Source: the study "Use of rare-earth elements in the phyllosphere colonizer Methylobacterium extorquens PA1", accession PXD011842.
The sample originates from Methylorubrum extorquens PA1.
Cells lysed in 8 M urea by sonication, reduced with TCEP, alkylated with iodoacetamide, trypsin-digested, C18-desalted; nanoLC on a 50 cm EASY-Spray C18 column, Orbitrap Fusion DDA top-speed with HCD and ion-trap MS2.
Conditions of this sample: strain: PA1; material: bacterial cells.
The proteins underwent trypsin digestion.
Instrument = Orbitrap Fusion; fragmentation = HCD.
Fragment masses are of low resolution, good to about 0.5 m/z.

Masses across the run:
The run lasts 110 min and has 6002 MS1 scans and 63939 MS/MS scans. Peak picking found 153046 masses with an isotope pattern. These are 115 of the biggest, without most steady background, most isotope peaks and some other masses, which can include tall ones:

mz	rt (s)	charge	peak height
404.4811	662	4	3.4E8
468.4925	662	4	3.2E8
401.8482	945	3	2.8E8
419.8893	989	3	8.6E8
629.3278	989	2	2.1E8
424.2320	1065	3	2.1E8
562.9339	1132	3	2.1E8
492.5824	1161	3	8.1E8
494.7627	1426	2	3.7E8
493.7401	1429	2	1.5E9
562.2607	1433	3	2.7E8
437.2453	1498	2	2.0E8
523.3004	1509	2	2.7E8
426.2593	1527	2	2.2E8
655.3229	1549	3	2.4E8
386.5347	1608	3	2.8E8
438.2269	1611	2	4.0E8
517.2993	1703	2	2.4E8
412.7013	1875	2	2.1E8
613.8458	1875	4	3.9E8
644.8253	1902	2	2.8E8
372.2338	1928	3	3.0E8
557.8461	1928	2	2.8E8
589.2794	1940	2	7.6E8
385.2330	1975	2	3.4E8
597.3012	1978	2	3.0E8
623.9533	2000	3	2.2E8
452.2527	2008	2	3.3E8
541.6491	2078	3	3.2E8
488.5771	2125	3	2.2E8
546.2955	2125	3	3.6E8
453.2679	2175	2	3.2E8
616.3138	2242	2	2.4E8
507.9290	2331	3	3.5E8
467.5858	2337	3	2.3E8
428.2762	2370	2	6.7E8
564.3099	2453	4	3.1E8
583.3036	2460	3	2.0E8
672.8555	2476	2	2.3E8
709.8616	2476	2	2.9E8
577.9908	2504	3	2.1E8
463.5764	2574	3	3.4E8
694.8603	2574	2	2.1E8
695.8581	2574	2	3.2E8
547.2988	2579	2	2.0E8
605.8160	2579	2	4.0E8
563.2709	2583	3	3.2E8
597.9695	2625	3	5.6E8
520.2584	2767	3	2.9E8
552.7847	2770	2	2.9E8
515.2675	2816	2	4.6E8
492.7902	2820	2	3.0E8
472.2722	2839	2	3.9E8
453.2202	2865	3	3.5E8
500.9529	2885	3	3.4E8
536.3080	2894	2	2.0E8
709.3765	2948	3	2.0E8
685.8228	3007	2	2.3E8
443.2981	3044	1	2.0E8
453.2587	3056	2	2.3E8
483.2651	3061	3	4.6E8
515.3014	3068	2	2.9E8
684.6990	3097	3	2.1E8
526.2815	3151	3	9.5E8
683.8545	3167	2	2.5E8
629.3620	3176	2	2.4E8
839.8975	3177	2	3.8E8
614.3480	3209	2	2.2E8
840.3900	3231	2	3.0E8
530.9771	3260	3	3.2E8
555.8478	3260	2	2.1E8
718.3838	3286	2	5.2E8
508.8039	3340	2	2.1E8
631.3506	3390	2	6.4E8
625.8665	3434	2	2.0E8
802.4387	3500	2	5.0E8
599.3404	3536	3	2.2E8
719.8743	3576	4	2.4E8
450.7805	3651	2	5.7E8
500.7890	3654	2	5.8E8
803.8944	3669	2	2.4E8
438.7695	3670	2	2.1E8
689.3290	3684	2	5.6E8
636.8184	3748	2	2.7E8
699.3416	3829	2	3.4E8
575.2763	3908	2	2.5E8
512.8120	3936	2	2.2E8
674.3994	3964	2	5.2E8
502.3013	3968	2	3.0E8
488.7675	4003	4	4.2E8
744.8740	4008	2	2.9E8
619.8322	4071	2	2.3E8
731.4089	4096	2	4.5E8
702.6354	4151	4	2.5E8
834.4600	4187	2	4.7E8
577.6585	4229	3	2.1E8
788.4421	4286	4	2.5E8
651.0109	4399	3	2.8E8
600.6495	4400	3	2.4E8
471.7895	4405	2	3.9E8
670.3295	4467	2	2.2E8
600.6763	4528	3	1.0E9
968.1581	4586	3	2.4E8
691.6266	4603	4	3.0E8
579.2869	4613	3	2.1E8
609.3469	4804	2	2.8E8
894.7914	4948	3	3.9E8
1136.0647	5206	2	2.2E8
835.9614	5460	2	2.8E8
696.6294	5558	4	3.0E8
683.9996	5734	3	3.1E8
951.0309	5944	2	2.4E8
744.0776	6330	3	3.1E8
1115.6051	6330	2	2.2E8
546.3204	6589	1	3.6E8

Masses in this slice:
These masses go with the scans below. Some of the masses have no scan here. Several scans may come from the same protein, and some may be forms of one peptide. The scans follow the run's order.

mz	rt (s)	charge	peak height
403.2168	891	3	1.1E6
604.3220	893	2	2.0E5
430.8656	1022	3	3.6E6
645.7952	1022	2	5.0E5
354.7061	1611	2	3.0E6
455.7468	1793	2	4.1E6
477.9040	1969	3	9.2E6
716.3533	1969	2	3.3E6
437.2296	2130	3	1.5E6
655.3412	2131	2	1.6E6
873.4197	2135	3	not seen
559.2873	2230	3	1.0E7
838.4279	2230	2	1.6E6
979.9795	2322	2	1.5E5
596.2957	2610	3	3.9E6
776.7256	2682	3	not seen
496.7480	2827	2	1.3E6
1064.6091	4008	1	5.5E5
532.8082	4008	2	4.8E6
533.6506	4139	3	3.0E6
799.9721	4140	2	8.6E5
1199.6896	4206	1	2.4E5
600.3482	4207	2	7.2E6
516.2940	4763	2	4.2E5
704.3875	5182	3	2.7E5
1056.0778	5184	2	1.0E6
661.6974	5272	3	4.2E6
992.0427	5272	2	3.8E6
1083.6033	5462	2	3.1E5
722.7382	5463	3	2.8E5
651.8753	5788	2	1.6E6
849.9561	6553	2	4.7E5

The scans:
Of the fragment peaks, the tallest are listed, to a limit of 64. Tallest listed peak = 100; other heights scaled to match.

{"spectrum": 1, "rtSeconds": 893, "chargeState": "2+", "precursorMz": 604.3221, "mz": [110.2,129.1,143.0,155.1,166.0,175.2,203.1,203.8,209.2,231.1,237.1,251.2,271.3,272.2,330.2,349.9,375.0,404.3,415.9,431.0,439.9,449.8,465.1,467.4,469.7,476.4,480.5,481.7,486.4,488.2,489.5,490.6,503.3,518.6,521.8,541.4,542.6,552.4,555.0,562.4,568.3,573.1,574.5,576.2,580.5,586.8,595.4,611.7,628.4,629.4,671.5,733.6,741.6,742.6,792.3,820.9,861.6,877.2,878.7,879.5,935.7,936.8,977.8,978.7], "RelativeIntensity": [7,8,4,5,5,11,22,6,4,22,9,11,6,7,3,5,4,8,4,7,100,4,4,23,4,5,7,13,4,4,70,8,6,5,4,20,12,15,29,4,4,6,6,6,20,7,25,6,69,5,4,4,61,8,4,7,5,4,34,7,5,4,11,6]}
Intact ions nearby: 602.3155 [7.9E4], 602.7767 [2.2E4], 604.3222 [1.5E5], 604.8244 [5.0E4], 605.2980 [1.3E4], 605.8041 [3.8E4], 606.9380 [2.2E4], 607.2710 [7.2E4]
Interpretation: VMVHLSHGTAR (0.99)
Peaks accounted for:
439.9 → y8++
489.5 → y9++
628.4 → y6
741.6 → y7
878.7 → y8
555.0 → y10++
595.4 → precursor-H2O++
467.4 → b4
231.1 → b2
541.4 → y5
580.5 → b5
977.8 → y9
175.2 → y1
404.3 → y4
742.6 → y7 isotope
110.2 → imm H
271.3 → y5++
978.7 → y9 isotope
629.4 → y6 isotope
562.4 → b5-H2O

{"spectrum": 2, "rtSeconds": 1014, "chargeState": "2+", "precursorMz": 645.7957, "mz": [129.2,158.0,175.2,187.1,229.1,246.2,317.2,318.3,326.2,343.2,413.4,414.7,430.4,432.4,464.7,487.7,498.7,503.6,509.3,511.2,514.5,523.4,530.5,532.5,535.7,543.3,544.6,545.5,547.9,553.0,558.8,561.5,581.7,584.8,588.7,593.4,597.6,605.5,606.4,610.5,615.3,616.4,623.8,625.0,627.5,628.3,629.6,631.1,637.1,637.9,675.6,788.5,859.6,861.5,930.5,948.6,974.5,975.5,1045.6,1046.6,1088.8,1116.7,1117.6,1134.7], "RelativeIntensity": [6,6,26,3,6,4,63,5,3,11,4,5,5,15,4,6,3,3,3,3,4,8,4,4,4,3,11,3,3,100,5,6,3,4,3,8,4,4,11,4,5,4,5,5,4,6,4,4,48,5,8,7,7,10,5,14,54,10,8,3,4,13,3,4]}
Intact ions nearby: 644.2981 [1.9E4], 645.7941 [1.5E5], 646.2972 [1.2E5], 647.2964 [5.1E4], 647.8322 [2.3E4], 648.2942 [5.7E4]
Interpretation: ADRSWNEDAAR (0.99)
Peaks accounted for:
553.0 → y9++
317.2 → y3
974.5 → b8
637.1 → precursor-H2O++
175.2 → y1
432.4 → y4
948.6 → y8
1116.7 → b10
343.2 → b3
975.5 → b8 isotope
861.5 → y7
523.4 → b9++
675.6 → y6
1045.6 → b9
859.6 → b7
561.5 → y5
430.4 → b4
930.5 → y8-H2O
610.5 → y10++
246.2 → y2
413.4 → b4-NH3
1117.6 → b10 isotope
1046.6 → b9 isotope
326.2 → b3-NH3
187.1 → b2

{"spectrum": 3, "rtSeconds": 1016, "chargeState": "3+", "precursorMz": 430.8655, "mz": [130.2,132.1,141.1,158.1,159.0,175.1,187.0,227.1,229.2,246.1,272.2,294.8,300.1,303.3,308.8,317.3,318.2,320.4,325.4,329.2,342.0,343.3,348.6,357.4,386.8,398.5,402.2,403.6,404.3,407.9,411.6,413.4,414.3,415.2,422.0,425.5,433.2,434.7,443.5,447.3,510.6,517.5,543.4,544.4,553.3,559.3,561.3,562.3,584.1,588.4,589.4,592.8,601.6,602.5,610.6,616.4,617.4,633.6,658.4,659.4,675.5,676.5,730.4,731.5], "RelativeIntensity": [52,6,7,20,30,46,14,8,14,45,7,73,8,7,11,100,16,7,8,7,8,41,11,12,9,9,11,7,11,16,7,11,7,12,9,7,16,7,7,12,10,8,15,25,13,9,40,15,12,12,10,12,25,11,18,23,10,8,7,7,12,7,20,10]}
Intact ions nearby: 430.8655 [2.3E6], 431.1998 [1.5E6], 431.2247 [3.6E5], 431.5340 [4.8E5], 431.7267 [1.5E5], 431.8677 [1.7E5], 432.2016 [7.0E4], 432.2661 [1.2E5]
Same neutral mass as scan 2, in a different charge state and at about the same time. The peaks in common include that scan's b2, b3, y1, y2, y3, y5, y6 and y10++.
Interpretation: ADRSWNEDAAR (0.99)
Peaks accounted for:
317.3 → y3
175.1 → y1
246.1 → y2
343.3 → b3
561.3 → y5
616.4 → b5
730.4 → b6
610.6 → y10++
562.3 → y5 isotope
229.2 → y2-NH3
187.0 → b2
415.2 → y4-NH3
675.5 → y6
402.2 → a4
308.8 → b5++
731.5 → b6 isotope
617.4 → b5 isotope
272.2 → y5-H2O++
329.2 → y6-H2O++

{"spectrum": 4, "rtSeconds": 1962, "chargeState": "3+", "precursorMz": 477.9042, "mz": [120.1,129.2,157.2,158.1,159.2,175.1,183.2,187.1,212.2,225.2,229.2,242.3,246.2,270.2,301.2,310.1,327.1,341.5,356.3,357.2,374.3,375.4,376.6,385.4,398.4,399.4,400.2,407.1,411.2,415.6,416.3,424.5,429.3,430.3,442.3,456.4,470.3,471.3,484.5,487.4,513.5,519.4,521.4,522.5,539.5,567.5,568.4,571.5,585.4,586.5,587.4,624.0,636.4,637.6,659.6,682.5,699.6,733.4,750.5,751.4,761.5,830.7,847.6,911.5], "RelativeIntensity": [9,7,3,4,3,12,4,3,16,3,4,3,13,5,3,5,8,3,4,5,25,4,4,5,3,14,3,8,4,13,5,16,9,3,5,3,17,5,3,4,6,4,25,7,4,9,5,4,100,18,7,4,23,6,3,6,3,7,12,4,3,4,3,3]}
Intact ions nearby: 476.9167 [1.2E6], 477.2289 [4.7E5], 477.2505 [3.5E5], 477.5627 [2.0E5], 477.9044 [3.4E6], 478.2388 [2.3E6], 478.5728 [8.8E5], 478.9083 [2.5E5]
Interpretation: RIEADPNDFQAR (0.99)
Peaks accounted for:
585.4 → b5
521.4 → y4
374.3 → y3
636.4 → y5
586.5 → b5 isotope
470.3 → b4
424.5 → y7++
399.4 → b3
246.2 → y2
175.1 → y1
750.5 → y6
120.1 → imm F
522.5 → y4 isotope
129.2 → a1
682.5 → b6
637.6 → y5 isotope
471.3 → b4 isotope
270.2 → b2
751.4 → y6 isotope
229.2 → y2-NH3
356.3 → y3-H2O
375.4 → y3 isotope
242.3 → a2
157.2 → y1-H2O
911.5 → b8
400.2 → b3 isotope
847.6 → y7
456.4 → b8++

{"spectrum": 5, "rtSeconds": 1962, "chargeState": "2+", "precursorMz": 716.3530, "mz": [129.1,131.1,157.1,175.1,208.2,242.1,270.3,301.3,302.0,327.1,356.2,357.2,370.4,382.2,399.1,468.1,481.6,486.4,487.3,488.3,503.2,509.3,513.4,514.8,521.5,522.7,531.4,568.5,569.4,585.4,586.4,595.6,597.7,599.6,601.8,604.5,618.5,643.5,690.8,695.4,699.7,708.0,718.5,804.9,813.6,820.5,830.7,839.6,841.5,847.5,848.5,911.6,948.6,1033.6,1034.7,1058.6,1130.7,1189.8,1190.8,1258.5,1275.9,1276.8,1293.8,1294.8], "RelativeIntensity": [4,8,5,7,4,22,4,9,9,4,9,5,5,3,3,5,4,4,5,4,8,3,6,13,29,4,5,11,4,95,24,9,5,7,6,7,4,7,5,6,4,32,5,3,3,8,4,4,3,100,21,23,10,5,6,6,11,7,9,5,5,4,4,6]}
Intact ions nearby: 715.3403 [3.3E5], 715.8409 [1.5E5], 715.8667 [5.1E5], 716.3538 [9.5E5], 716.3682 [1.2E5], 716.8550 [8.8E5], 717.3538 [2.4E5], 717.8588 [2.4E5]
The same neutral mass as scan 4, in a different charge state and at about the same time. Recurring here: scan 4's b2, b5, b8, y1, y4 and y7.
Interpretation: RIEADPNDFQAR (0.99)
Peaks accounted for:
847.5 → y7
585.4 → b5
521.5 → y4
586.4 → b5 isotope
911.6 → b8
242.1 → a2
848.5 → y7 isotope
568.5 → b5-NH3
356.2 → y3-H2O
175.1 → y1
1058.6 → b9
1033.6 → y9
569.4 → b5-NH3 isotope
270.3 → b2
129.1 → a1
618.5 → y5-H2O
382.2 → b3-NH3

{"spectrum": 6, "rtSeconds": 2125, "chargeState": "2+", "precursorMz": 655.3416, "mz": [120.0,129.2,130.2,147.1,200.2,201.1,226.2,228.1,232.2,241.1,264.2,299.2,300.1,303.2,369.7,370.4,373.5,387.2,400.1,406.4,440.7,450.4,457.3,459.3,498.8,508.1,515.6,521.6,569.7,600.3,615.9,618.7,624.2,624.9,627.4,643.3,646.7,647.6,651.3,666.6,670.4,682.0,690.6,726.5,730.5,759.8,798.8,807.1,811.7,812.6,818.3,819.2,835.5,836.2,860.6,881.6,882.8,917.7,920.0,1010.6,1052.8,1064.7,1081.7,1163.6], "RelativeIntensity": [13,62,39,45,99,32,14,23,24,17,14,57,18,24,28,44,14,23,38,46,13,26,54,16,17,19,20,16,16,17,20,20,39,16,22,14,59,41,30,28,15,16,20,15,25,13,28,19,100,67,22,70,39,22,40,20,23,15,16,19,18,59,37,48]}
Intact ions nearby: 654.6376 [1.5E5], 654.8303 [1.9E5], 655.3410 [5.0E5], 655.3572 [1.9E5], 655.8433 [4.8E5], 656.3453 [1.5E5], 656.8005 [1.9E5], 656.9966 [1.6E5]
Interpretation: TRSGIESEFGVK (0.99)
Peaks accounted for:
129.2 → y1-H2O
646.7 → precursor-H2O++
1064.7 → b10
1163.6 → b11
147.1 → y1
860.6 → b8
666.6 → y6
450.4 → y4
303.2 → y3
228.1 → y2-H2O
627.4 → b6-NH3
515.6 → b5
1052.8 → y10
241.1 → b2-NH3
120.0 → imm F

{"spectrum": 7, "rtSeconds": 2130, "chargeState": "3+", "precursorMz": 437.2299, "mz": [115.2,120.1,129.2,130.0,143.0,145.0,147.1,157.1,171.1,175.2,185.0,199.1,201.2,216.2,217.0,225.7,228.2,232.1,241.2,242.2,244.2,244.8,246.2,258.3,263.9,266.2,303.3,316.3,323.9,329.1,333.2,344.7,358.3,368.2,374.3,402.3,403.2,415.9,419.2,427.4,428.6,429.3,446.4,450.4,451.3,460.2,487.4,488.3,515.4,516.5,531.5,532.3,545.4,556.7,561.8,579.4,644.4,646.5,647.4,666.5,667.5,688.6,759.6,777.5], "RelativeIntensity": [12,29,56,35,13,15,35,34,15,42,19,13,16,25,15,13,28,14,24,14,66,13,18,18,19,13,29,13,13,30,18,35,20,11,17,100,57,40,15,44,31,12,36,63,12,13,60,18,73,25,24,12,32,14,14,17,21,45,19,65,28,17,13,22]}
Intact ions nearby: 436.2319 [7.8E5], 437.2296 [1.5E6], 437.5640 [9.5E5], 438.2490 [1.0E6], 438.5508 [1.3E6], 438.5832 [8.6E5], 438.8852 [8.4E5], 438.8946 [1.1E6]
The same neutral mass as scan 6, at another charge and at about the same time. The peaks in common include scan 6's b5, y1, y3, y4 and y6.
Interpretation: TRSGIESEFGVK (0.99)
Peaks accounted for:
402.3 → b4
515.4 → b5
666.5 → y6
450.4 → y4
129.2 → y1-H2O
147.1 → y1
120.1 → imm F
303.3 → y3
228.2 → y2-H2O
667.5 → y6 isotope
516.5 → b5 isotope
241.2 → b2-NH3
644.4 → b6
246.2 → y2
258.3 → b5++ or b2
579.4 → y5
374.3 → a4
225.7 → y4++
451.3 → y4 isotope

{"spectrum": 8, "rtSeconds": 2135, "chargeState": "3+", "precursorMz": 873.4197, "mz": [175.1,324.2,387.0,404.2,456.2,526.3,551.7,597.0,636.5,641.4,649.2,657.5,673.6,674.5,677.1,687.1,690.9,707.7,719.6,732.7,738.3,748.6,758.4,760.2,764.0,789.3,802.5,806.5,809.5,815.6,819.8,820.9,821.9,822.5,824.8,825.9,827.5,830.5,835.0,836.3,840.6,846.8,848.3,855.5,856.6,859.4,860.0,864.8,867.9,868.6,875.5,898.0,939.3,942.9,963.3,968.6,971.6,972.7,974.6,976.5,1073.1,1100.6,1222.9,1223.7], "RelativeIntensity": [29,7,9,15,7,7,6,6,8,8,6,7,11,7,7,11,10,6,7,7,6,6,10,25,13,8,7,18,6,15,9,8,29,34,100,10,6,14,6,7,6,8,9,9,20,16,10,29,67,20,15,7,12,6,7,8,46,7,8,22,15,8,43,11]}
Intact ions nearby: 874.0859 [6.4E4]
Interpretation: LSEQQRGGDEGTRLDQLTTENDR (0.99)
Peaks accounted for:
824.8 → y14++
971.6 → b9
1222.9 → b22++
175.1 → y1
821.9 → b15++
760.2 → y13++
976.5 → y8
856.6 → b8
815.6 → b22+++ or y14-H2O++
404.2 → y3
830.5 → y7-H2O
764.0 → y20+++
939.3 → y17++
848.3 → y7
1100.6 → b10
972.7 → b9 isotope

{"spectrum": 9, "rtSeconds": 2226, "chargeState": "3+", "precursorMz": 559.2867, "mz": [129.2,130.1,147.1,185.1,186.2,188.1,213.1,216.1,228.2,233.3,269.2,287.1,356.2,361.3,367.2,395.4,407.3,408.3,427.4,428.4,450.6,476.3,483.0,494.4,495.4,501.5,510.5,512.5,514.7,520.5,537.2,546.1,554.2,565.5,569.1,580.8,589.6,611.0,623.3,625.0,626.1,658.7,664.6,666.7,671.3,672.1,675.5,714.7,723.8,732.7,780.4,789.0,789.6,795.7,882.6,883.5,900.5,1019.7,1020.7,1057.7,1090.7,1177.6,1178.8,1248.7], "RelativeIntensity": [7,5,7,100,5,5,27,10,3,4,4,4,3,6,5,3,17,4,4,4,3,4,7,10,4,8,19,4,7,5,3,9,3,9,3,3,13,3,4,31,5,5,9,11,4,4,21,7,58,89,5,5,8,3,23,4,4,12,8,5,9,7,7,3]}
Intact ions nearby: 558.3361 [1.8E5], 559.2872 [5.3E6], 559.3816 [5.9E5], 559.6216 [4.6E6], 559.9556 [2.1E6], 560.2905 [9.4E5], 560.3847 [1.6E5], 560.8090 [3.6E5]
Interpretation: VINTASAHSMVASPYK (0.99)
Peaks accounted for:
185.1 → a2
732.7 → y14++
625.0 → y12++
213.1 → b2
882.6 → y8
510.5 → y9++
407.3 → y3
589.6 → y11++
1019.7 → y9
666.7 → y13-H2O++
494.4 → y4
1090.7 → y10
546.1 → y10++
565.5 → y5
664.6 → y6
1020.7 → y9 isotope
501.5 → y9-H2O++
147.1 → y1
129.2 → y1-H2O
1177.6 → y11
789.0 → y15++
428.4 → b4
495.4 → y4 isotope
408.3 → y3 isotope
883.5 → y8 isotope
1248.7 → y12
795.7 → y7

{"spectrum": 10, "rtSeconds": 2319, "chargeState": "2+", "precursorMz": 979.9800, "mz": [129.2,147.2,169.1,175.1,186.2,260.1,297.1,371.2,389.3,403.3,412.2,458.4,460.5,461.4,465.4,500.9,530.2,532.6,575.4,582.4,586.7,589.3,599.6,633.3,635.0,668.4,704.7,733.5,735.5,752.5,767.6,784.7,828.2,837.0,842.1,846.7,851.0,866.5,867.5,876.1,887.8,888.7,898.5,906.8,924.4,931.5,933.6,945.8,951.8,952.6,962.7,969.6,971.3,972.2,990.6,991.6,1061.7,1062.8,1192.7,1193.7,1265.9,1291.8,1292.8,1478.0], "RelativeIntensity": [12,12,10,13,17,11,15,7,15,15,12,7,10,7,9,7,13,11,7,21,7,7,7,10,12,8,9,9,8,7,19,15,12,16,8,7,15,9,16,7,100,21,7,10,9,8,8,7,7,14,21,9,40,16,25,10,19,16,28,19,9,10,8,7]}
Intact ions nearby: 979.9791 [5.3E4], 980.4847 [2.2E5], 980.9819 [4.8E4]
Interpretation: GKPAQDAVMAGSQEEAELK (0.99)
Peaks accounted for:
887.8 → y17++
971.3 → precursor-H2O++
1192.7 → y11
990.6 → y9
1193.7 → y11 isotope
1061.7 → y10
767.6 → b8
186.2 → b2
1062.8 → y10 isotope
389.3 → y3
952.6 → b10-NH3
147.2 → y1
129.2 → y1-H2O
169.1 → b2-NH3
460.5 → y4
991.6 → y9 isotope
1291.8 → y12
969.6 → b10
465.4 → b5-NH3
668.4 → b7
933.6 → y8
1292.8 → y12 isotope
898.5 → b9
589.3 → y5
1478.0 → y14
371.2 → y3-H2O
951.8 → y18++
846.7 → y7

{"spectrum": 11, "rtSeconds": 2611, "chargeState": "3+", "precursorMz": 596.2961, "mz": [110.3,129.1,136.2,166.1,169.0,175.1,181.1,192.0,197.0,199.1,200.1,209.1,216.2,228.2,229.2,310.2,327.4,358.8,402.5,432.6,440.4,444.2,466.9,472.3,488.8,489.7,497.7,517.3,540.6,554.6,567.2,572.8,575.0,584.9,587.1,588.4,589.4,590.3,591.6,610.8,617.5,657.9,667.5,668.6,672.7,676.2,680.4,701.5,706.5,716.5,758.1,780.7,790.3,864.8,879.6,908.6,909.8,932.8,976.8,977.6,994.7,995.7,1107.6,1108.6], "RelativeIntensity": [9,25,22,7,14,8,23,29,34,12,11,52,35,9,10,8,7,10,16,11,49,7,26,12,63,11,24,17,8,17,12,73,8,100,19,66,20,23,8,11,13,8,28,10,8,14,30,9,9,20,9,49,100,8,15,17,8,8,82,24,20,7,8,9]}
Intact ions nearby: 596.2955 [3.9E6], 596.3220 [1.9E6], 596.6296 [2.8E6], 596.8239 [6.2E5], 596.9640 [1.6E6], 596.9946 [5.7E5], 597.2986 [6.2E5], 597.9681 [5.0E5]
Interpretation: AHGADDLIDYKADNLR (0.99)
Peaks accounted for:
790.3 → y14++
572.8 → y15+++
588.4 → y5
488.8 → y8-H2O++
209.1 → b2
440.4 → y7++
680.4 → b7
497.7 → y8++
136.2 → imm Y
589.4 → y5 isotope
716.5 → y6
994.7 → y8
554.6 → y9++
517.3 → y4
908.6 → b9
879.6 → y7
567.2 → b6
610.8 → y10++
358.8 → y6++
1107.6 → y9
175.1 → y1
995.7 → y8 isotope

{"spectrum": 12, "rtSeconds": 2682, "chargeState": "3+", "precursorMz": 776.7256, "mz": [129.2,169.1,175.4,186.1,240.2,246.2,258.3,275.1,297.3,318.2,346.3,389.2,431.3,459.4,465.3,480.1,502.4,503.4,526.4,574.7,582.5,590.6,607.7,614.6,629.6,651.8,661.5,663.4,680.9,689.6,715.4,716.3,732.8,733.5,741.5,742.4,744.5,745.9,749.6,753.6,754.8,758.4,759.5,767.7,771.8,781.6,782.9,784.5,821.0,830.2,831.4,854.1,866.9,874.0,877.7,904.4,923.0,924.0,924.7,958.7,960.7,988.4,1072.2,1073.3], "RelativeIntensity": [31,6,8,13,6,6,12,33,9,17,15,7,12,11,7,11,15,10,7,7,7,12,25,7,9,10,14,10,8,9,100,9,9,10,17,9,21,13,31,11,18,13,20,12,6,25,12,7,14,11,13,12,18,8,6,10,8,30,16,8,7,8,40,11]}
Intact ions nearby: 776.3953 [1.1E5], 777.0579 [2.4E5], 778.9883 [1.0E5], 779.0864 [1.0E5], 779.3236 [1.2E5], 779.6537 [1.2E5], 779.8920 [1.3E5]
Against scan 10, this peptide measures about 369.21 Da heavier. The peaks in common include scan 10's b2. Moved by the same mass, divided by the ion's charge: that scan's y3 to 758.4 (y7 here), y5 to 958.7 (y9 here), y17++ to 1072.2 (y21++ here).
Interpretation: GKPAQDAVMAGSQEEAELKAAAR (0.99)
Peaks accounted for:
715.4 → y21+++
1072.2 → y21++
924.0 → y18++
781.6 → y15++
866.9 → y17++
741.5 → b15-H2O++ or y7-NH3
186.1 → b2
758.4 → y7
831.4 → y16++
651.8 → y12++
629.6 → y6
958.7 → y9
988.4 → y19++
465.3 → b5-NH3
169.1 → b2-NH3
246.2 → y2

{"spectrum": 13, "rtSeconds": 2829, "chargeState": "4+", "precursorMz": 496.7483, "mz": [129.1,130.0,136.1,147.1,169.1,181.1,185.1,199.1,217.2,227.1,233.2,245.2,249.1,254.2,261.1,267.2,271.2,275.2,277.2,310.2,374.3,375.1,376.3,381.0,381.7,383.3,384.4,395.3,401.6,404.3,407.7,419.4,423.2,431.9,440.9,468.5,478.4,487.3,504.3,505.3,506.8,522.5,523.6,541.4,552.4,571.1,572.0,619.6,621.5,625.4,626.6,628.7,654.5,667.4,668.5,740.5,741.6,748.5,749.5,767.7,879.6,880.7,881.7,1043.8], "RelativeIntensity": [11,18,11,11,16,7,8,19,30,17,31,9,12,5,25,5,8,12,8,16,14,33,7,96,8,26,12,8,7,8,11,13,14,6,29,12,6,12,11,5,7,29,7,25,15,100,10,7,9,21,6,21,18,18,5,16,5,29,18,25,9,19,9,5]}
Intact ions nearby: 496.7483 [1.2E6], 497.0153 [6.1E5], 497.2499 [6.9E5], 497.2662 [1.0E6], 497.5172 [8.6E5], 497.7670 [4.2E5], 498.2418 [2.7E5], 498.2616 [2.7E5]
Interpretation: unassigned

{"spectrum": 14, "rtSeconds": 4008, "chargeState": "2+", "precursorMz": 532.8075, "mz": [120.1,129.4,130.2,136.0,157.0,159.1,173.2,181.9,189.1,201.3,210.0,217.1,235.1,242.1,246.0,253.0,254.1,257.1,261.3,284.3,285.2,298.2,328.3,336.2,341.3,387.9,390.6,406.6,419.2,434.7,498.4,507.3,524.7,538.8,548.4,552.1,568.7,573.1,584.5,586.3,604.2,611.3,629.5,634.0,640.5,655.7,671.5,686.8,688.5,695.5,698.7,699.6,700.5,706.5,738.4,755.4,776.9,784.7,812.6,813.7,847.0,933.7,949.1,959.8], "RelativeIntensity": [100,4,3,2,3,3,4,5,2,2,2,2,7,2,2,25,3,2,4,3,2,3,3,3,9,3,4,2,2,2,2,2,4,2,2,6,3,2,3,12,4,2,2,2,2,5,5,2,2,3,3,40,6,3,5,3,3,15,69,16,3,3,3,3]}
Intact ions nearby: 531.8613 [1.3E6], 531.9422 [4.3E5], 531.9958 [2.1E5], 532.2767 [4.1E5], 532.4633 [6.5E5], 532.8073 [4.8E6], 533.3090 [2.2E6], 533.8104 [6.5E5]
Interpretation: RQLSTLLFS (0.90)
Peaks accounted for:
120.1 → imm F
812.6 → b7
699.6 → b6
253.0 → y2
813.7 → b7 isotope
784.7 → a7
586.3 → b5
341.3 → b6-H2O++
235.1 → y2-H2O
700.5 → b6 isotope
959.8 → b8
257.1 → a2

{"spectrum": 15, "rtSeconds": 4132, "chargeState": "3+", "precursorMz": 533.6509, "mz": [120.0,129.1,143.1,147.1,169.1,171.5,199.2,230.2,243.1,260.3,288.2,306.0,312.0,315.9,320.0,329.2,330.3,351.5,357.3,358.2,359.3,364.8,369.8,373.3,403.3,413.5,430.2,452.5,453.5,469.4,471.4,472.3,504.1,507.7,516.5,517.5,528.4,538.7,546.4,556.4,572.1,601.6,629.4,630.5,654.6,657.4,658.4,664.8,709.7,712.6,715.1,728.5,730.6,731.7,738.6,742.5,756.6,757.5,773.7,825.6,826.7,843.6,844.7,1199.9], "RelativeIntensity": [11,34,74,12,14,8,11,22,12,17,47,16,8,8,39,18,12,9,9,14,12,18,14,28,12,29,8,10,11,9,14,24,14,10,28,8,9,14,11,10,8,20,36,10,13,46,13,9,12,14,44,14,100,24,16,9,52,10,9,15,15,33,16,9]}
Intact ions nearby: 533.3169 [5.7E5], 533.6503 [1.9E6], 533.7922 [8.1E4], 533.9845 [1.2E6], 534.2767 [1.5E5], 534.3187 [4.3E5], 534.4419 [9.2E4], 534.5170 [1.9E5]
Interpretation: GLTKEQVIEEVLLK (0.99)
Peaks accounted for:
730.6 → y6
143.1 → a2
756.6 → b7
657.4 → b6
715.1 → y12++
129.1 → y1-H2O
843.6 → y7
373.3 → y3
731.7 → y6 isotope
601.6 → y5
329.2 → b6++
260.3 → y2
844.7 → y7 isotope
712.6 → y6-H2O
658.4 → b6 isotope
147.1 → y1
757.5 → b7 isotope
1199.9 → y10
664.8 → y11++

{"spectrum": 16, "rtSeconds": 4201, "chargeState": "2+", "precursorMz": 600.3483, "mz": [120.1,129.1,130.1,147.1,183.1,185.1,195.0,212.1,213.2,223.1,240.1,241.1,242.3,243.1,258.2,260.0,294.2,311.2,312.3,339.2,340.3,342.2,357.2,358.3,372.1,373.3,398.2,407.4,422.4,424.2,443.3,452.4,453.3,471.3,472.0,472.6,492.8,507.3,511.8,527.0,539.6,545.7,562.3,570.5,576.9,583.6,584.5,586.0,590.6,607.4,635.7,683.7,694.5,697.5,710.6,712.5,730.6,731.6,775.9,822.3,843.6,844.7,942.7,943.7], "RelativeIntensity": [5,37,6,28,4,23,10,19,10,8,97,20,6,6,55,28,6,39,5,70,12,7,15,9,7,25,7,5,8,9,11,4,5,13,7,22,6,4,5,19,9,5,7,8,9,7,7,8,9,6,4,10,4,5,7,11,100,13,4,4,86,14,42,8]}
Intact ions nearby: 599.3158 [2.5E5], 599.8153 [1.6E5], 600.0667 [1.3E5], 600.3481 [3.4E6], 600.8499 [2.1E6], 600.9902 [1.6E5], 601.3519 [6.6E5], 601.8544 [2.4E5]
Against scan 15, the neutral mass is about 399.25 Da lighter. The peaks in common include scan 15's y1, y2, y3, y6 and y7. Shifted by that mass: that scan's b6 to 258.2 (b2 here), b7 to 357.2 (b3 here).
Interpretation: EQVIEEVLLK (0.99)
Peaks accounted for:
730.6 → y6
240.1 → b2-H2O
843.6 → y7
339.2 → b3-H2O
258.2 → b2
942.7 → y8
129.1 → y1-H2O
260.0 → y2
147.1 → y1
373.3 → y3
472.6 → y4
527.0 → y9-H2O++
357.2 → b3
844.7 → y7 isotope
731.6 → y6 isotope
712.5 → y6-H2O
943.7 → y8 isotope
422.4 → y7++
583.6 → y5-H2O
472.0 → y8++
453.3 → b4-NH3
452.4 → b4-H2O

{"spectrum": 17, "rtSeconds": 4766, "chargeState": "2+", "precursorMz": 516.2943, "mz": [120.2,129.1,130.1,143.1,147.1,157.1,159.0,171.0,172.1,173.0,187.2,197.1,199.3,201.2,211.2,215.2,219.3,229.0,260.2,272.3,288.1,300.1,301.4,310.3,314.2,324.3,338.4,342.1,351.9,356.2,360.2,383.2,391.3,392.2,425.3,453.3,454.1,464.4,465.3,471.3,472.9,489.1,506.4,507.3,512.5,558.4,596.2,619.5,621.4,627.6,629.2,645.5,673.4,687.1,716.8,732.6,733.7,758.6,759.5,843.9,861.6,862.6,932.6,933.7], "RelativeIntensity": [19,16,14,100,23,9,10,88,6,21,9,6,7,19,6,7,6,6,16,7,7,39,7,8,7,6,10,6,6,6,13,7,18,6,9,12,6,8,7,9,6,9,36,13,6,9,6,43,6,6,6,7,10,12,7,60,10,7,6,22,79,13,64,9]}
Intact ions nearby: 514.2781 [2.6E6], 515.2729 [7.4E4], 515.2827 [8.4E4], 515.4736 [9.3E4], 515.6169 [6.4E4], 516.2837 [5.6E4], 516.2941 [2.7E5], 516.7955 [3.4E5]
Interpretation: VAELLDMLK (0.99)
Peaks accounted for:
143.1 → a2
171.0 → b2
861.6 → y7
932.6 → y8
732.6 → y6
619.5 → y5
300.1 → b3
506.4 → y4
147.1 → y1
391.3 → y3
260.2 → y2
129.1 → y1-H2O
862.6 → y7 isotope
733.7 → y6 isotope
933.7 → y8 isotope
310.3 → y5++
272.3 → a3
392.2 → y3 isotope

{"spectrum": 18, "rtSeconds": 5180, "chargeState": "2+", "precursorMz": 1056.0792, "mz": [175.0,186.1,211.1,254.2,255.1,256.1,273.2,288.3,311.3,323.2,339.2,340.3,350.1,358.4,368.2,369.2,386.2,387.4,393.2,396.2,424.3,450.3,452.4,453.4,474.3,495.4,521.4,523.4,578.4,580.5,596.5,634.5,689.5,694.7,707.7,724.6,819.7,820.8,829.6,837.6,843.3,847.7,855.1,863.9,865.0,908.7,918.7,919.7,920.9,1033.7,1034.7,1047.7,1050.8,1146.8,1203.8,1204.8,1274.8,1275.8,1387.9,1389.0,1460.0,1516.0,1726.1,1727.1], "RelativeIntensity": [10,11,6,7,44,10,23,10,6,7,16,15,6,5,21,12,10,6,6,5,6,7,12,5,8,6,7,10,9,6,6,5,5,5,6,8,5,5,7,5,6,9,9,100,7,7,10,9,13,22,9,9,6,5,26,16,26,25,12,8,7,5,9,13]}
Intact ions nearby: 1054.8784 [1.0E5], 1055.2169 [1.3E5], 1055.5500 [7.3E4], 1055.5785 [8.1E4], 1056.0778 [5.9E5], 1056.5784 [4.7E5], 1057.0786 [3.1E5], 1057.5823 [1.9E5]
Interpretation: GQSLPLGAIAGIDASNTASVIR (0.99)
Peaks accounted for:
863.9 → y18++
255.1 → b3-H2O
1274.8 → y13
1203.8 → y12
1275.8 → y13 isotope
273.2 → b3
1033.7 → y10
368.2 → b4-H2O
1204.8 → y12 isotope
1387.9 → y14
186.1 → b2
175.0 → y1
288.3 → y2
918.7 → y9
386.2 → b4
847.7 → y8
1034.7 → y10 isotope
578.4 → b6-H2O
1726.1 → y18
1389.0 → y14 isotope
474.3 → y4
724.6 → b8
908.7 → b10
829.6 → y8-H2O
596.5 → b6
1050.8 → a12
707.7 → b8-NH3
837.6 → b9
820.8 → b9-NH3
1516.0 → y16
1146.8 → y11
819.7 → b9-H2O
358.4 → a4
694.7 → y14++

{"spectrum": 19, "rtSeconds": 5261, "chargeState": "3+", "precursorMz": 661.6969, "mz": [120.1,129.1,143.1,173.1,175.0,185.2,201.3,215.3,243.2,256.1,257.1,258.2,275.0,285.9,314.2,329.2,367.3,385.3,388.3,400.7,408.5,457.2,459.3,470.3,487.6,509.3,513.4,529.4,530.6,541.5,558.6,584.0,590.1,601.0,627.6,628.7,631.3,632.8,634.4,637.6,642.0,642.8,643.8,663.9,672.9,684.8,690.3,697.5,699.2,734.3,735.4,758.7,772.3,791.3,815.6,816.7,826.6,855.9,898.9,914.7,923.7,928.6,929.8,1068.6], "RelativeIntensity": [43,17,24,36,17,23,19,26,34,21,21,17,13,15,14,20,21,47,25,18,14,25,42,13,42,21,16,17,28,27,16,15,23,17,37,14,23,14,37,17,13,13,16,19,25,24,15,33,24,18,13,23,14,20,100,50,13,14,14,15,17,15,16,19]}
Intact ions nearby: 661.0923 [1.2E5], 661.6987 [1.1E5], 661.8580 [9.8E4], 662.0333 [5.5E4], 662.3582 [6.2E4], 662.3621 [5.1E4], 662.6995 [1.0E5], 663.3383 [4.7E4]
Interpretation: AALELAEQAGTLGDLAALQK (0.99)
Peaks accounted for:
815.6 → y8
816.7 → y8 isotope
385.3 → b4
459.3 → y4
530.6 → y5
388.3 → y3
143.1 → b2
758.7 → y7
367.3 → b4-H2O
256.1 → b3
513.4 → y5-NH3
643.8 → y13++ or y6
928.6 → y9
408.5 → y8++
826.6 → b8

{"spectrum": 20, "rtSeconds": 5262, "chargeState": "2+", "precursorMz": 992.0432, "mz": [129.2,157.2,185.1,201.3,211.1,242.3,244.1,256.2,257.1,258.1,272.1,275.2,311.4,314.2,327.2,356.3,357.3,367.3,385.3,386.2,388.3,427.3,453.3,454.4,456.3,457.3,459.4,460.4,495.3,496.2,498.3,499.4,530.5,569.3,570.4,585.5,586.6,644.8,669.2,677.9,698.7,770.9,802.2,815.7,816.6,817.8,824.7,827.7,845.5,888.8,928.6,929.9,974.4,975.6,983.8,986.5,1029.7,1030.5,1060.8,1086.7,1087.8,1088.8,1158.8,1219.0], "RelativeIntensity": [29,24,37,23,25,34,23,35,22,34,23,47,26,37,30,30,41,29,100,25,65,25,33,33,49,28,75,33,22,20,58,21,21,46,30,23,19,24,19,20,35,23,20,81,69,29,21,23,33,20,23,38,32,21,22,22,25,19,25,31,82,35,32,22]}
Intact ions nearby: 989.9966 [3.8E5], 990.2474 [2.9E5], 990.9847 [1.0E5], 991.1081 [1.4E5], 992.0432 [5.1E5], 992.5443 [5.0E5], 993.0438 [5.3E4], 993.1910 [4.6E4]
The same neutral mass as scan 19, in a different charge state and at about the same time. The peaks in common include scan 19's b3, b4, y3, y4, y5, y8 and y9.
Interpretation: AALELAEQAGTLGDLAALQK (0.99)
Peaks accounted for:
385.3 → b4
815.7 → y8
459.4 → y4
388.3 → y3
498.3 → b5
275.2 → y2
569.3 → b6
256.2 → b3
1086.7 → y11
129.2 → y1-H2O
367.3 → b4-H2O
1029.7 → y10
386.2 → b4 isotope
928.6 → y9
530.5 → y5
499.4 → b5 isotope
1030.5 → y10 isotope

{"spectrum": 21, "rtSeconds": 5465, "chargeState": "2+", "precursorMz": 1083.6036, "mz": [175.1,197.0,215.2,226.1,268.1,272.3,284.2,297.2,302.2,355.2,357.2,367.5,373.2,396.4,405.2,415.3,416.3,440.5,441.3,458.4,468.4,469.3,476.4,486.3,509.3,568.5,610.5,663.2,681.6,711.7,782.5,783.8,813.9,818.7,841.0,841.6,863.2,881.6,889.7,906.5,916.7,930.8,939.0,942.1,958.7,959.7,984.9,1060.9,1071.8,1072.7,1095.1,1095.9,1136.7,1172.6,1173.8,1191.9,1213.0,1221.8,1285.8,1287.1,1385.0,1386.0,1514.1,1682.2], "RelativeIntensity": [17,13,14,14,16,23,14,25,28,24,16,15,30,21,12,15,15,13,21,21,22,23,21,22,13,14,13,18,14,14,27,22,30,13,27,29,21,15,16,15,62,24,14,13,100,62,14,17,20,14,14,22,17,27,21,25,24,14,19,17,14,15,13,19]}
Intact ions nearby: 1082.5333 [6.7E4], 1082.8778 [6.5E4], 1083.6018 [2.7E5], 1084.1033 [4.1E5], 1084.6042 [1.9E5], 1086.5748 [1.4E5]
Interpretation: LTAEAPAGAVLTLPSQGLAVMR (0.99)
Peaks accounted for:
958.7 → y9
959.7 → y9 isotope
1172.6 → y11
782.5 → b9
841.0 → y17++
486.3 → b5
468.4 → b5-H2O
476.4 → y4
458.4 → a5 or y4-H2O
1173.8 → y11 isotope
1071.8 → y10
1285.8 → y12
175.1 → y1
415.3 → b4
881.6 → b10
1072.7 → y10 isotope
215.2 → b2
405.2 → y3

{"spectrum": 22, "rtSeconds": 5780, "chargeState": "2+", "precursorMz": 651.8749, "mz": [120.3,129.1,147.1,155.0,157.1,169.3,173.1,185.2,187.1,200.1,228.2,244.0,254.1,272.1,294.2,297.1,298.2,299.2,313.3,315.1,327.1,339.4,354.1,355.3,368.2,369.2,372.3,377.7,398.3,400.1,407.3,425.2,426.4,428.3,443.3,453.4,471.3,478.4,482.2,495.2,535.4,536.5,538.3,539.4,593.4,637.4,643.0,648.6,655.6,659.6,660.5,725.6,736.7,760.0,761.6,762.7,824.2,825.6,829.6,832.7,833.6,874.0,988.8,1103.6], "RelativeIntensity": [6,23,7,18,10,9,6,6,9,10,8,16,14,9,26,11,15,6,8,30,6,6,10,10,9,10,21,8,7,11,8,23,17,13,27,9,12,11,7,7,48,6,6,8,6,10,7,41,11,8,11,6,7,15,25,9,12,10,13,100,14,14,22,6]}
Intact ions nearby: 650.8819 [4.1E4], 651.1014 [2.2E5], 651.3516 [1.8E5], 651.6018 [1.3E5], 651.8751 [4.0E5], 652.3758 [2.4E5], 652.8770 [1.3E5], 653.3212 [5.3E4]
Interpretation: AGADGVALIGALFK (0.99)
Peaks accounted for:
832.7 → y8
535.4 → y5
648.6 → y6
315.1 → b4
443.3 → a6
294.2 → y2
761.6 → y7
129.1 → b2
988.8 → y10
372.3 → b5
833.6 → y8 isotope
471.3 → b6
655.6 → b8
297.1 → b4-H2O
478.4 → y4
825.6 → b10
200.1 → b3
354.1 → b5-H2O
637.4 → b8-H2O
453.4 → b6-H2O
762.7 → y7 isotope
407.3 → y3
147.1 → y1
643.0 → precursor-H2O++
495.2 → y10++
1103.6 → y11
536.5 → y5 isotope
120.3 → imm F

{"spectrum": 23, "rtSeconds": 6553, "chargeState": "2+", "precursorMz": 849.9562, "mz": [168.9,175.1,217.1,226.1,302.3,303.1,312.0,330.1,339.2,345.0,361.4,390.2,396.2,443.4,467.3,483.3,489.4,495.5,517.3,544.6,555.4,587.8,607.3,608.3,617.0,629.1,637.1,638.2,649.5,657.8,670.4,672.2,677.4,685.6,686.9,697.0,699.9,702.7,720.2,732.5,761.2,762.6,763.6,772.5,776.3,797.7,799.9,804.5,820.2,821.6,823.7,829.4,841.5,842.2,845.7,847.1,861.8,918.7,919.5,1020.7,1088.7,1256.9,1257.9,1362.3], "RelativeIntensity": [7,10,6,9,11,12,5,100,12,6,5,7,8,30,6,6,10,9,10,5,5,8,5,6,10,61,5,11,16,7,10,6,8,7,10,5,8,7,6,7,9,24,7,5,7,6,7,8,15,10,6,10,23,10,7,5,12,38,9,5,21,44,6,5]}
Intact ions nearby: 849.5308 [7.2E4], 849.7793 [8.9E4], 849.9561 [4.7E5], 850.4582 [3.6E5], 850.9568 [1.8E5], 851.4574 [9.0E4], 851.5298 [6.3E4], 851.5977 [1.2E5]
Interpretation: not identified

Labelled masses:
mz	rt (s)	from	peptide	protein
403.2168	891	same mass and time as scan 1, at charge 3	VMVHLSHGTAR	Zn-binding quinone oxidoreductase (A0A2N9AWV2)
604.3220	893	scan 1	VMVHLSHGTAR	Zn-binding quinone oxidoreductase (A0A2N9AWV2)
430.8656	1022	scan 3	ADRSWNEDAAR	Co-chaperone YbbN (A0A1S1P6F6)
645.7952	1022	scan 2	ADRSWNEDAAR	Co-chaperone YbbN (A0A1S1P6F6)
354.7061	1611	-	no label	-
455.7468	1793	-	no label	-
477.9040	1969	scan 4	RIEADPNDFQAR	Co-chaperone YbbN (A0A1S1P6F6)
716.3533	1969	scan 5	RIEADPNDFQAR	Co-chaperone YbbN (A0A1S1P6F6)
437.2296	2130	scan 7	TRSGIESEFGVK	3-hydroxybutyrate dehydrogenase (A0A1S1P4Y2)
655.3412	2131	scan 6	TRSGIESEFGVK	3-hydroxybutyrate dehydrogenase (A0A1S1P4Y2)
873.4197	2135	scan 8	LSEQQRGGDEGTRLDQLTTENDR	Uncharacterized protein (A0A1P8QJT1)
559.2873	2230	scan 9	VINTASAHSMVASPYK	3-hydroxybutyrate dehydrogenase (A0A1S1P4Y2)
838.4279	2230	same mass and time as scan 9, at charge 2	VINTASAHSMVASPYK	3-hydroxybutyrate dehydrogenase (A0A1S1P4Y2)
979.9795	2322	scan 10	GKPAQDAVMAGSQEEAELK	DUF2628 domain-containing protein (A0AAX3WC70)
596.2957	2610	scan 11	AHGADDLIDYKADNLR	Zn-binding quinone oxidoreductase (A0A2N9AWV2)
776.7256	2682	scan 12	GKPAQDAVMAGSQEEAELKAAAR	DUF2628 domain-containing protein (A0AAX3WC70)
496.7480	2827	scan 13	no label	-
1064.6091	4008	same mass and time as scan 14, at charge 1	RQLSTLLFS	Co-chaperone YbbN (A0A1S1P6F6)
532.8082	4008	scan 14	RQLSTLLFS	Co-chaperone YbbN (A0A1S1P6F6)
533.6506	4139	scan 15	GLTKEQVIEEVLLK	3-hydroxybutyrate dehydrogenase (A0A1S1P4Y2)
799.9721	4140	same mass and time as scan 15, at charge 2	GLTKEQVIEEVLLK	3-hydroxybutyrate dehydrogenase (A0A1S1P4Y2)
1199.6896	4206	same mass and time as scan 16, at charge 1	EQVIEEVLLK	3-hydroxybutyrate dehydrogenase (A0A1S1P4Y2)
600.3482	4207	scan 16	EQVIEEVLLK	3-hydroxybutyrate dehydrogenase (A0A1S1P4Y2)
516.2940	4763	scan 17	VAELLDMLK	ABC transporter ATP-binding protein (A0AAX3WIA8)
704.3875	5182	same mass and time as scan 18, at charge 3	GQSLPLGAIAGIDASNTASVIR	thiE
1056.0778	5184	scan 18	GQSLPLGAIAGIDASNTASVIR	thiE
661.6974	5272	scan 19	AALELAEQAGTLGDLAALQK	Co-chaperone YbbN (A0A1S1P6F6)
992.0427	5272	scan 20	AALELAEQAGTLGDLAALQK	Co-chaperone YbbN (A0A1S1P6F6)
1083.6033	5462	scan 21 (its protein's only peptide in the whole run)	LTAEAPAGAVLTLPSQGLAVMR	Methyltransferase (A0A1S1NSS1) (rests on one peptide)
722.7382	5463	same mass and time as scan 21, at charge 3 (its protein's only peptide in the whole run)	LTAEAPAGAVLTLPSQGLAVMR	Methyltransferase (A0A1S1NSS1) (rests on one peptide)
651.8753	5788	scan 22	AGADGVALIGALFK	thiE
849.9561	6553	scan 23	no label	-

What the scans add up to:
- Scans 1 and 11: 2 peptides of Zn-binding quinone oxidoreductase (TK0001_5229, A0A2N9AWV2, Methylorubrum extorquens). These scans cover residues 85-95 and 182-197 of its 326 residues.
- Scans 2, 3, 4, 5, 14, 19 and 20: 4 peptides of Co-chaperone YbbN (BK022_18670, A0A1S1P6F6, Methylorubrum extorquens). These scans cover residues 205-236, 262-272 and 294-302 of its 302 residues.
- Scans 6, 7, 9, 15 and 16: 4 peptides of 3-hydroxybutyrate dehydrogenase (BK022_13115, A0A1S1P4Y2, Methylorubrum extorquens). These scans cover residues 46-57, 138-153 and 206-219 of its 261 residues.
- Scans 10 and 12: 2 peptides of DUF2628 domain-containing protein (KEC54_14415, A0AAX3WC70, Methylorubrum extorquens). These scans cover residues 102-124 of its 167 residues.
- Scans 18 and 22: 2 peptides of Thiamine-phosphate synthase (thiE, A0A2N9AJC4, Methylorubrum extorquens). These scans cover residues 178-213 of its 241 residues.